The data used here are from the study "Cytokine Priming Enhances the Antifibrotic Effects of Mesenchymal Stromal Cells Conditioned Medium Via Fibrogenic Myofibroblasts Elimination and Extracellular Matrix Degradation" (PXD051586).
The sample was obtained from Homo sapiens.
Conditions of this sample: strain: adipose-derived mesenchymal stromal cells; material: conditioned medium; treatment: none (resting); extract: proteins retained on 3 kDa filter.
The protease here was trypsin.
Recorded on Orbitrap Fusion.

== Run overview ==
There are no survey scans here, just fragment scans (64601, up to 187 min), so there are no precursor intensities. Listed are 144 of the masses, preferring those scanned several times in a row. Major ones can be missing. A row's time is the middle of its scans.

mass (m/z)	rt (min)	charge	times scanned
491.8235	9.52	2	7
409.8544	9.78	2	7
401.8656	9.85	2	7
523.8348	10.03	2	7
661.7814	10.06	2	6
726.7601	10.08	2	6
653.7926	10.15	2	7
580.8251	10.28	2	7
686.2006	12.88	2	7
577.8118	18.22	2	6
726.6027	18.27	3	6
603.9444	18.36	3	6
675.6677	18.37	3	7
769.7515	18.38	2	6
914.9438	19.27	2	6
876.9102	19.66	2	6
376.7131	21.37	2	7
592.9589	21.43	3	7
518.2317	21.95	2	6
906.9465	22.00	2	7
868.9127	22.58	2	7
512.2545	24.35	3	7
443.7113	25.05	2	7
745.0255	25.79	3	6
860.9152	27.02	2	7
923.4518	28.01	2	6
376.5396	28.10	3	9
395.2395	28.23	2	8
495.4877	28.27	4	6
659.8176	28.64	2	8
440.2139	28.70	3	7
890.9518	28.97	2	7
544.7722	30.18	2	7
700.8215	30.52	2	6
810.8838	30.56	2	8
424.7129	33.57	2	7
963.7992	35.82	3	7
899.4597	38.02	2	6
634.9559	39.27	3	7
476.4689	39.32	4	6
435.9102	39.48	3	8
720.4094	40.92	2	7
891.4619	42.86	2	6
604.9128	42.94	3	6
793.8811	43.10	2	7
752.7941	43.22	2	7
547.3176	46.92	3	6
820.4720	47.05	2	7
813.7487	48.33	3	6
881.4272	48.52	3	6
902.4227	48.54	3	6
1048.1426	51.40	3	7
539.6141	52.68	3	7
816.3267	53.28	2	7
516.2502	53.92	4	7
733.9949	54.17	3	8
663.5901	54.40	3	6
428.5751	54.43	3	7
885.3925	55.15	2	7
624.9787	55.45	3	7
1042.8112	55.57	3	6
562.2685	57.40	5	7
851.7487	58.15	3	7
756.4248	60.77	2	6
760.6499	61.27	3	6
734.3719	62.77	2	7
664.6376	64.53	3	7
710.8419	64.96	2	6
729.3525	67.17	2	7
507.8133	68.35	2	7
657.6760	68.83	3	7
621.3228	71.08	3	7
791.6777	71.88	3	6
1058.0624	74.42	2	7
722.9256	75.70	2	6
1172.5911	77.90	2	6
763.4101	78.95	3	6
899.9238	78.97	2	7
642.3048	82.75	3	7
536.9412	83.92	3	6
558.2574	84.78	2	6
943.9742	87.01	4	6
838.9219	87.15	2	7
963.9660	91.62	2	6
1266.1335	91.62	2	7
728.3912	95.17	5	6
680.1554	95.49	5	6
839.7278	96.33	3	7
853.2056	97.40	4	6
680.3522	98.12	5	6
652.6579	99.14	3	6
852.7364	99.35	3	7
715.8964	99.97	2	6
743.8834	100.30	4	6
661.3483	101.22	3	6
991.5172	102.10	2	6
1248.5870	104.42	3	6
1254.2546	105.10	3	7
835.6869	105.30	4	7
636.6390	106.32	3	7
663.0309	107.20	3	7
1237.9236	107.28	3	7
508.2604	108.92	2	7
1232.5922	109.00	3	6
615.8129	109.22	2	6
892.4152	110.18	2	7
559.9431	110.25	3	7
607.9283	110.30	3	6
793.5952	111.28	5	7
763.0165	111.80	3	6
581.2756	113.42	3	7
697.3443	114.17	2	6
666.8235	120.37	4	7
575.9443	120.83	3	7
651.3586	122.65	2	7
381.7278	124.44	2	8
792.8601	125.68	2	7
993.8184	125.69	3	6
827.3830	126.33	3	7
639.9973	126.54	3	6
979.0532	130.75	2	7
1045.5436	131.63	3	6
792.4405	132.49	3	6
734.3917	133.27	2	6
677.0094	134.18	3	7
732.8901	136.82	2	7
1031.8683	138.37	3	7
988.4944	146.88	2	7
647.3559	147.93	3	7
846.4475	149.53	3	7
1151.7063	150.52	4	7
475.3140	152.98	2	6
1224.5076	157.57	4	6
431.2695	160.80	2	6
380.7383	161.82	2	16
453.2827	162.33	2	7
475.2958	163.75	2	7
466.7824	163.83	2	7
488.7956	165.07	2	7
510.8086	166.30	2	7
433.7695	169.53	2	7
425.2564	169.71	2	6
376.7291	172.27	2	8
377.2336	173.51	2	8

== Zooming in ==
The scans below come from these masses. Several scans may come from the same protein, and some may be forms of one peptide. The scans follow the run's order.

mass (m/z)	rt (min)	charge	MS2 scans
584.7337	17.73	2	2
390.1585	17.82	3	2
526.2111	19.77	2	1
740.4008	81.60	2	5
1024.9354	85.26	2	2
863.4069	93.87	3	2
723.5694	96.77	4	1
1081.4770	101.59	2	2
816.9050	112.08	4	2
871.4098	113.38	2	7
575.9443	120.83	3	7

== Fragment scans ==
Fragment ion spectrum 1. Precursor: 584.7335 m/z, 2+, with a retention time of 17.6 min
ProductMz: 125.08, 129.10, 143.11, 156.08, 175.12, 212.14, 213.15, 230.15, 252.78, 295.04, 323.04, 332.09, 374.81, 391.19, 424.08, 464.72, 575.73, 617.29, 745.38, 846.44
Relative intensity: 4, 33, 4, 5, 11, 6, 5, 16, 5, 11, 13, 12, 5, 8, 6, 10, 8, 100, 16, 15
Assigned peaks: 175.12 [y1 +R], 391.19 [y3 +SE], 617.29 [y5 +PE], 745.38 [y6 +K], 846.44 [y7 +T], 323.04 [b2 +C[+58.0055]C[+58.0055]], 424.08 [b3 +T], 295.04 [a2], 575.73 [p-H2O^2+], 212.14 [int TK-H2O], 230.15 [int TK]
Call: C[+58.0055]C[+58.0055]TKPESER
Match probability: 0.99

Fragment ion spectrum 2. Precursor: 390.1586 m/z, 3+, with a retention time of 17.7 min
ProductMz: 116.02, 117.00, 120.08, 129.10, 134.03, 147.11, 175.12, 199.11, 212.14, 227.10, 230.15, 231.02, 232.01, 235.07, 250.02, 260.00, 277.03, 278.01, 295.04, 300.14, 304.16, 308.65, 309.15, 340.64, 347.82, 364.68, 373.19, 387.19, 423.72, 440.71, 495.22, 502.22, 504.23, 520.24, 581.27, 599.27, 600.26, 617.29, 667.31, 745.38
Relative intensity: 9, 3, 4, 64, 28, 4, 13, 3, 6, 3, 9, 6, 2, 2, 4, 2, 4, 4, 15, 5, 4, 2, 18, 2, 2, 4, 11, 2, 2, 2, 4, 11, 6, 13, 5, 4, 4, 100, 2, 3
Same neutral mass as scan 1, at another charge and at about the same time. Shared peaks include that scan's y1, y5 and y6.
Assigned peaks: 175.12 [y1 +R], 304.16 [y2 +E], 520.24 [y4 +ES], 617.29 [y5 +P], 309.15 [y5^2+], 745.38 [y6 +K], 373.19 [y6^2+], 423.72 [y7^2+ +T], 504.23 [y8^2+ +C[+58.0055]], 502.22 [y4-H2O], 599.27 [y5-H2O], 600.26 [y5-NH3], 300.14 [y5-H2O^2+], 364.68 [y6-NH3^2+], 495.22 [y8-H2O^2+], 134.03 [a1], 295.04 [a2], 199.11 [int PE-CO], 212.14 [int TK-H2O], 227.10 [int PE], 230.15 [int TK]
Call: C[+58.0055]C[+58.0055]TKPESER
Match probability: 0.99

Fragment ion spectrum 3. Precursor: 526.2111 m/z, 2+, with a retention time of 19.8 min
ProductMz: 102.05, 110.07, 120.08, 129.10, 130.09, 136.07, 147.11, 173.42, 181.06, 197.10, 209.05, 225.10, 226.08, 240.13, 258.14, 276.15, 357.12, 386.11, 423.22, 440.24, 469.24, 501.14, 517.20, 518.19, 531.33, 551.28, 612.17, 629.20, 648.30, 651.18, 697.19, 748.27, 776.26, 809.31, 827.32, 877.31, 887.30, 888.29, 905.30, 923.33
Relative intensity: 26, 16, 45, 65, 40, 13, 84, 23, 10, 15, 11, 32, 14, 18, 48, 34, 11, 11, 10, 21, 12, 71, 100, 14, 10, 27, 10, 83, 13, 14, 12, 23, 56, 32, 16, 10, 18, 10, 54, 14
Assigned peaks: 147.11 [y1 +K], 276.15 [y2 +E], 423.22 [y3 +F], 551.28 [y4 +Q], 648.30 [y5 +D[-18.0106]], 809.31 [y6 +C[+58.0055]], 501.14 [b4], 629.20 [b5 +Q], 776.26 [b6 +F], 905.30 [b7 +E], 129.10 [y1-H2O], 130.09 [y1-NH3], 258.14 [y2-H2O], 225.10 [b2-H2O], 226.08 [b2-NH3], 386.11 [b3-H2O], 612.17 [b5-NH3], 887.30 [b7-H2O], 748.27 [a6], 877.31 [a7], 517.20 [p-H2O^2+], 102.05 [imm(E)], 120.08 [imm(F)]
Call: QNC[+58.0055]D[-18.0106]QFEK
Match probability: 0.90

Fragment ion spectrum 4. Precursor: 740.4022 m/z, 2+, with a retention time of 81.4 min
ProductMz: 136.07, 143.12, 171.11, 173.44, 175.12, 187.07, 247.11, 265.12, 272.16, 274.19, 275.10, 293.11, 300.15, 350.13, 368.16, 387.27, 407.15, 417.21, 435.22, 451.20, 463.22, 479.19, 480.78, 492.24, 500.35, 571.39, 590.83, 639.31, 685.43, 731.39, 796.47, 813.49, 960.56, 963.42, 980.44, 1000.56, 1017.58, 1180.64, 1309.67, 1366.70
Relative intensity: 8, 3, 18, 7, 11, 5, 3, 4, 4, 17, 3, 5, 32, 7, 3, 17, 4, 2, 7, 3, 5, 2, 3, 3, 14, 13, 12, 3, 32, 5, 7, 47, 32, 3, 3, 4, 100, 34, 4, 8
Assigned peaks: 175.12 [y1 +R], 274.19 [y2 +V], 387.27 [y3 +I], 500.35 [y4 +L], 571.39 [y5 +A], 685.43 [y6 +N], 813.49 [y7 +Q], 960.56 [y8 +F], 480.78 [y8^2+], 1017.58 [y9 +G], 1180.64 [y10 +Y], 590.83 [y10^2+], 1309.67 [y11 +E], 1366.70 [y12 +G], 171.11 [b2 +LG], 300.15 [b3 +E], 463.22 [b4 +Y], 980.44 [b9], 796.47 [y7-NH3], 1000.56 [y9-NH3], 963.42 [b9-NH3], 143.12 [a2], 272.16 [a3], 435.22 [a4], 731.39 [p-H2O^2+], 187.07 [int GE], 265.12 [int EY-CO], 275.10 [int EY-H2O], 293.11 [int EY], 350.13 [int GEY], 368.16 [int YGF], 407.15 [int GEYG], 136.07 [imm(Y)]
Call: LGEYGFQNALIVR
Match probability: 0.99

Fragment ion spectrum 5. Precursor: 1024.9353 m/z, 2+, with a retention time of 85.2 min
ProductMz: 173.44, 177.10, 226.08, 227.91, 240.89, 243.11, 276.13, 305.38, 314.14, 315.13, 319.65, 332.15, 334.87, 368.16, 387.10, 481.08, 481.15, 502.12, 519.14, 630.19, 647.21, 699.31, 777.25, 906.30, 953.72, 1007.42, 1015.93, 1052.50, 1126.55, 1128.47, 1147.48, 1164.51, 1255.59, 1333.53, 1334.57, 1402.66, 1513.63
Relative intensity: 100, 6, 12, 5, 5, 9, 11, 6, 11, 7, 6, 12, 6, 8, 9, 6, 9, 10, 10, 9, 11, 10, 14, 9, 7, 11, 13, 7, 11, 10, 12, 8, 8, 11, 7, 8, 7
Assigned peaks: 332.15 [y3 +QNA], 699.31 [y6 +YGF], 1126.55 [y10], 1255.59 [y11 +E], 1402.66 [y12 +F], 243.11 [b2 +QN], 519.14 [b4 +C[+58.0055]D], 647.21 [b5 +Q], 1164.51 [b9], 1513.63 [b12 +GEY], 314.14 [y3-H2O], 315.13 [y3-NH3], 226.08 [b2-NH3], 387.10 [b3-NH3], 502.12 [b4-NH3], 630.19 [b5-NH3], 777.25 [b6-NH3], 906.30 [b7-NH3], 1147.48 [b9-NH3], 1333.53 [b11-NH3], 1015.93 [p-H2O^2+], 276.13 [int QF], 368.16 [int YGF]
Call: QNC[+58.0055]DQFEKLGEYGFQNA
Match probability: 0.99

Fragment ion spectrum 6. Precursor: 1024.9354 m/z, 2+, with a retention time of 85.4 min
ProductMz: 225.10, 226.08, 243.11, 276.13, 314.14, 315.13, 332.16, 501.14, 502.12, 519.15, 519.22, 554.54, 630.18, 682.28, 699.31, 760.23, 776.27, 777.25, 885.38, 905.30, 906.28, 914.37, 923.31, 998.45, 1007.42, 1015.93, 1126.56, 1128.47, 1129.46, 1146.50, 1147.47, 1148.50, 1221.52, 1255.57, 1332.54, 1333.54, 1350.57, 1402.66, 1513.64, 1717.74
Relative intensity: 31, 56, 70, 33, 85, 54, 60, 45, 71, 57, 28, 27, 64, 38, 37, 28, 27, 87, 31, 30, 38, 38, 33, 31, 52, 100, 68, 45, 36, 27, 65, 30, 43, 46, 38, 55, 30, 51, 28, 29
The same precursor as scan 5 and at about the same time. The peaks in common include scan 5's b2, b4, b12, y3, y6, y10 and y12.
Assigned peaks: 332.16 [y3 +QNA], 699.31 [y6 +YGF], 885.38 [y8 +GE], 998.45 [y9 +L], 1126.56 [y10 +K], 1402.66 [y12 +FE], 243.11 [b2 +QN], 519.15 [b4 +C[+58.0055]D], 923.31 [b7 +QFE], 1221.52 [b10 +KLG], 1350.57 [b11 +E], 1513.64 [b12 +Y], 1717.74 [b14 +GF], 314.14 [y3-H2O], 315.13 [y3-NH3], 519.22 [y5-NH3], 682.28 [y6-NH3], 225.10 [b2-H2O], 226.08 [b2-NH3], 501.14 [b4-H2O], 502.12 [b4-NH3], 630.18 [b5-NH3], 776.27 [b6-H2O], 777.25 [b6-NH3], 905.30 [b7-H2O], 906.28 [b7-NH3], 1146.50 [b9-H2O], 1147.47 [b9-NH3], 1332.54 [b11-H2O], 1333.54 [b11-NH3], 914.37 [b15-H2O^2+], 1015.93 [p-H2O^2+], 276.13 [int QF]
Call: QNC[+58.0055]DQFEKLGEYGFQNA
Match probability: 0.99

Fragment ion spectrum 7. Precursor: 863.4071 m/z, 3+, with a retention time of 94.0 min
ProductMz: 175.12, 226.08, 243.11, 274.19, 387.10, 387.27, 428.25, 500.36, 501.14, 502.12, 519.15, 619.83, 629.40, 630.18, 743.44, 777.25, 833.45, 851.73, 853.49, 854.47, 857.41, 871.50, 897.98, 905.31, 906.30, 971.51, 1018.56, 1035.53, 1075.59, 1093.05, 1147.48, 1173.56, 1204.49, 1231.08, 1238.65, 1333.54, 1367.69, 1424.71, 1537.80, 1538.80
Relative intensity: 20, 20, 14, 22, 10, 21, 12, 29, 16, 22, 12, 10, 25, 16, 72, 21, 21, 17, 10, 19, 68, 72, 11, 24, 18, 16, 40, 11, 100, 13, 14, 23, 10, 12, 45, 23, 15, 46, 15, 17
Assigned peaks: none
Call: unassigned

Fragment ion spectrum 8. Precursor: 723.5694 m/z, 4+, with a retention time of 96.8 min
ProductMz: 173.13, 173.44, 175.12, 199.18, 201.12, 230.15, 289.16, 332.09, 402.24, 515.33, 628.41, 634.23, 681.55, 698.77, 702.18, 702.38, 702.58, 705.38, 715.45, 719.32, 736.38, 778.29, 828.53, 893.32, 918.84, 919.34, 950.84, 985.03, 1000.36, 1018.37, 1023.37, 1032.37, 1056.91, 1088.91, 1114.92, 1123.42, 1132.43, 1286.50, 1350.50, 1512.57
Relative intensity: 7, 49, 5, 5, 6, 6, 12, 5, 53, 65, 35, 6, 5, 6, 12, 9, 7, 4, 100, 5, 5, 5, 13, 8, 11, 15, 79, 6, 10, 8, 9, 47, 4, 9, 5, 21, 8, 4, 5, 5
Assigned peaks: 175.12 [y1 +R], 289.16 [y2 +N], 402.24 [y3 +L], 515.33 [y4 +I], 628.41 [y5 +L], 715.45 [y6 +S], 828.53 [y7 +L], 893.32 [b14^2+], 950.84 [b15^2+ +D], 634.23 [b15^3+], 1032.37 [b16^2+ +Y], 1088.91 [b17^2+ +L], 1132.43 [b18^2+ +S], 1023.37 [b16-H2O^2+], 1123.42 [b18-H2O^2+], 173.13 [int LS-CO], 201.12 [int LS], 230.15 [int TK]
Call: C[+58.0055]C[+58.0055]TKPESERM[+15.9949]PC[+58.0055]TEDYLSLILNR
Match probability: 0.90

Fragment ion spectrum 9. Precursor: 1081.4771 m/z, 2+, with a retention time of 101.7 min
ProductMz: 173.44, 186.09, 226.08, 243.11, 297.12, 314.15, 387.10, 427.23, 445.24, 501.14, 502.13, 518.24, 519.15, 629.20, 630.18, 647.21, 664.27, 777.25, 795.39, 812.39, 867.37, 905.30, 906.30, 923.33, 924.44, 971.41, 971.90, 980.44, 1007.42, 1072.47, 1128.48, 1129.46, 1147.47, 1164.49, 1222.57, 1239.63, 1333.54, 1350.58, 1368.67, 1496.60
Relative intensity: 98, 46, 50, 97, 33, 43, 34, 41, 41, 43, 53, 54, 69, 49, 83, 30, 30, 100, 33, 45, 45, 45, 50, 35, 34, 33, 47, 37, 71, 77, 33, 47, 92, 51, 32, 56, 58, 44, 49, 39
Relative to scan 6, the neutral mass is about 113.08 Da heavier. Shared peaks include that scan's b2, b4, b7 and b11. Moved by the same mass: scan 6's y3 to 445.24 (y4 here), y6 to 812.39 (y7 here), y10 to 1239.63 (y11 here).
Assigned peaks: 445.24 [y4], 812.39 [y7 +YGF], 1239.63 [y11], 1368.67 [y12 +E], 243.11 [b2 +QN], 519.15 [b4 +C[+58.0055]D], 647.21 [b5 +Q], 923.33 [b7 +FE], 1164.49 [b9 +KL], 1350.58 [b11 +GE], 427.23 [y4-H2O], 980.44 [y9-H2O], 226.08 [b2-NH3], 387.10 [b3-NH3], 501.14 [b4-H2O], 502.13 [b4-NH3], 629.20 [b5-H2O], 630.18 [b5-NH3], 777.25 [b6-NH3], 905.30 [b7-H2O], 906.30 [b7-NH3], 1147.47 [b9-NH3], 1333.54 [b11-NH3], 1496.60 [b12-NH3], 971.41 [b16-H2O^2+], 971.90 [b16-NH3^2+], 1007.42 [b17-NH3^2+], 1072.47 [p-H2O^2+], 186.09 [int NA], 314.15 [int QNA]
Call: QNC[+58.0055]DQFEKLGEYGFQNAL
Match probability: 0.90

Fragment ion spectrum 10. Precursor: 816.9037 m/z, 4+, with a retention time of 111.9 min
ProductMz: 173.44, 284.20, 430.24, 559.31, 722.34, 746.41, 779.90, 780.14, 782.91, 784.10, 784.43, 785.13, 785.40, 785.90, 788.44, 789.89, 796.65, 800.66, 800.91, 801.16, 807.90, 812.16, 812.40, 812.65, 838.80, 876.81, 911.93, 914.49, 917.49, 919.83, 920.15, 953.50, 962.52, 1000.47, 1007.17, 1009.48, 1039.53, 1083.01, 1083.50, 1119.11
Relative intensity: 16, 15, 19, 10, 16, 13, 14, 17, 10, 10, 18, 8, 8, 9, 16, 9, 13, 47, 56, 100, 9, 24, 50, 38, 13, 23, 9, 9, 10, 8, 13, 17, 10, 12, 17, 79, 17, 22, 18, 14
Assigned peaks: 559.31 [y5], 788.44 [y7 +KT], 917.49 [y8 +E], 962.52 [y16^2+], 1119.11 [y19^2+ +SLI], 746.41 [y19^3+], 784.10 [y20^3+ +L], 876.81 [y22^3+ +DY], 919.83 [y23^3+ +E], 953.50 [y24^3+ +T], 1007.17 [y25^3+ +C[+58.0055]], 1039.53 [y26^3+ +P], 800.66 [p-CH4SO^4+], 812.16 [p-H2O^4+], 812.40 [p-NH3^4+], 784.43 [y20^3+ iso1], 800.91 [p-CH4SO^4+ iso1], 801.16 [p-CH4SO^4+ iso2], 812.65 [p-NH3^4+ iso1]
Call: M[+15.9949]PC[+58.0055]TEDYLSLILNRLC[+58.0055]VLHEKTPVSEK picked at isotope +1
Match probability: 0.65
Alternatives: MP[+15.9949]C[+58.0055]TEDYLSLILNRLC[+58.0055]VLHEKTPVSEK picked at isotope +1 [0.20]
Too few site-determining ions to place the modification firmly.

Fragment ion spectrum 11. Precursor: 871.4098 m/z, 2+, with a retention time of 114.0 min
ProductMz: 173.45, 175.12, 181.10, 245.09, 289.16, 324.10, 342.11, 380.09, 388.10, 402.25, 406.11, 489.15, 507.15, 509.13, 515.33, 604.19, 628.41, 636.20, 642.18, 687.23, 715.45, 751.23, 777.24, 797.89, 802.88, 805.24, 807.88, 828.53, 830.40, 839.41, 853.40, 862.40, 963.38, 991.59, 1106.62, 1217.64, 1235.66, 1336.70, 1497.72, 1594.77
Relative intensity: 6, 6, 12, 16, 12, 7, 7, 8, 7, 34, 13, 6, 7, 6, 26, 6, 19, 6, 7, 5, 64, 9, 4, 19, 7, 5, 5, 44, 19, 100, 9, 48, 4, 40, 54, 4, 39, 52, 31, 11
Compared with scan 8, this peptide measures about 1149.44 Da lighter. Shared peaks include that scan's y1, y2, y3, y4, y5, y6 and y7.
Assigned peaks: 175.12 [y1 +R], 289.16 [y2 +N], 402.25 [y3 +L], 515.33 [y4 +I], 628.41 [y5 +L], 715.45 [y6 +S], 828.53 [y7 +L], 991.59 [y8 +Y], 1106.62 [y9 +D], 1235.66 [y10 +E], 1336.70 [y11 +T], 1497.72 [y12 +C[+58.0055]], 1594.77 [y13 +P], 797.89 [y13^2+], 245.09 [b2 +M[+15.9949]P], 406.11 [b3 +C[+58.0055]], 507.15 [b4 +T], 636.20 [b5 +E], 751.23 [b6 +D], 1217.64 [y10-H2O], 181.10 [b2-CH4SO], 342.11 [b3-CH4SO], 388.10 [b3-H2O], 489.15 [b4-H2O], 687.23 [b6-CH4SO], 963.38 [b8-CH4SO], 839.41 [p-CH4SO^2+], 862.40 [p-H2O^2+], 604.19 [int PC[+58.0055]TED]
Call: M[+15.9949]PC[+58.0055]TEDYLSLILNR
Match probability: 0.99

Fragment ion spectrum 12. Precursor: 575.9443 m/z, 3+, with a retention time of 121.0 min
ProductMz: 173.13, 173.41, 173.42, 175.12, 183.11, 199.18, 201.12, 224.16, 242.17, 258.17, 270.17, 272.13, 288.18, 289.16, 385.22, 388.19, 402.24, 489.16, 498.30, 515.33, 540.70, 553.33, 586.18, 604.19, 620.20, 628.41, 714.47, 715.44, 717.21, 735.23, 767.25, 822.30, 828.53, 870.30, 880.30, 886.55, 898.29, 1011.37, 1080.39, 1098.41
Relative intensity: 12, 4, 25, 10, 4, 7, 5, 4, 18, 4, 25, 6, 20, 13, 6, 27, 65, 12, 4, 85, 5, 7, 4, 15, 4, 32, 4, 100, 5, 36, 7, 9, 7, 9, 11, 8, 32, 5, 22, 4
Compared with scan 11, this peptide measures about 15.99 Da lighter. Recurring here: that scan's y1, y2, y3, y4, y5, y6 and y7. Moved by the same mass: scan 11's b5 to 620.20, b6 to 735.23.
Assigned peaks: 175.12 [y1 +R], 289.16 [y2 +N], 402.24 [y3 +L], 515.33 [y4 +I], 258.17 [y4^2+], 628.41 [y5 +L], 715.44 [y6 +S], 828.53 [y7 +L], 620.20 [b5], 735.23 [b6 +D], 898.29 [b7 +Y], 1011.37 [b8 +L], 1098.41 [b9 +S], 272.13 [y2-NH3], 385.22 [y3-NH3], 498.30 [y4-NH3], 717.21 [b6-H2O], 1080.39 [b9-H2O], 870.30 [a7], 173.13 [int LS-CO], 183.11 [int LS-H2O], 201.12 [int LS], 489.16 [int PC[+58.0055]TE], 604.19 [int PC[+58.0055]TED], 767.25 [int PC[+58.0055]TEDY]
Call: MPC[+58.0055]TEDYLSLILNR
Match probability: 0.99

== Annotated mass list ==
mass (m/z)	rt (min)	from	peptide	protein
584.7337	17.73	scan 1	C[+58.0055]C[+58.0055]TKPESER	ALB of Bos taurus, a contaminant
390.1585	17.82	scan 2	C[+58.0055]C[+58.0055]TKPESER	ALB of Bos taurus, a contaminant
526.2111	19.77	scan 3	QNC[+58.0055]D[-18.0106]QFEK	ALB of Bos taurus, a contaminant
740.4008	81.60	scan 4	LGEYGFQNALIVR	ALB of Bos taurus, a contaminant
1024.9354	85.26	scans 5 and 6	QNC[+58.0055]DQFEKLGEYGFQNA	ALB of Bos taurus, a contaminant
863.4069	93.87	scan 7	unknown	-
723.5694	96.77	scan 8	C[+58.0055]C[+58.0055]TKPESERM[+15.9949]PC[+58.0055]TEDYLSLILNR	ALB of Bos taurus, a contaminant
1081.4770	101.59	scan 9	QNC[+58.0055]DQFEKLGEYGFQNAL	ALB of Bos taurus, a contaminant
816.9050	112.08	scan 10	M[+15.9949]PC[+58.0055]TEDYLSLILNRLC[+58.0055]VLHEKTPVSEK picked at isotope +1 (site uncertain)	ALB of Bos taurus, a contaminant
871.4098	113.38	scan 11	M[+15.9949]PC[+58.0055]TEDYLSLILNR	ALB of Bos taurus, a contaminant
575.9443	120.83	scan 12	MPC[+58.0055]TEDYLSLILNR	ALB of Bos taurus, a contaminant

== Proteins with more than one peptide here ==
- Scans 1, 2, 3, 4, 5, 6, 8, 9, 10, 11 and 12: 8 peptides of Albumin (ALB, P02769, Bos taurus), a common contaminant. These scans cover residues 413-433 and 460-495 of its 607 residues.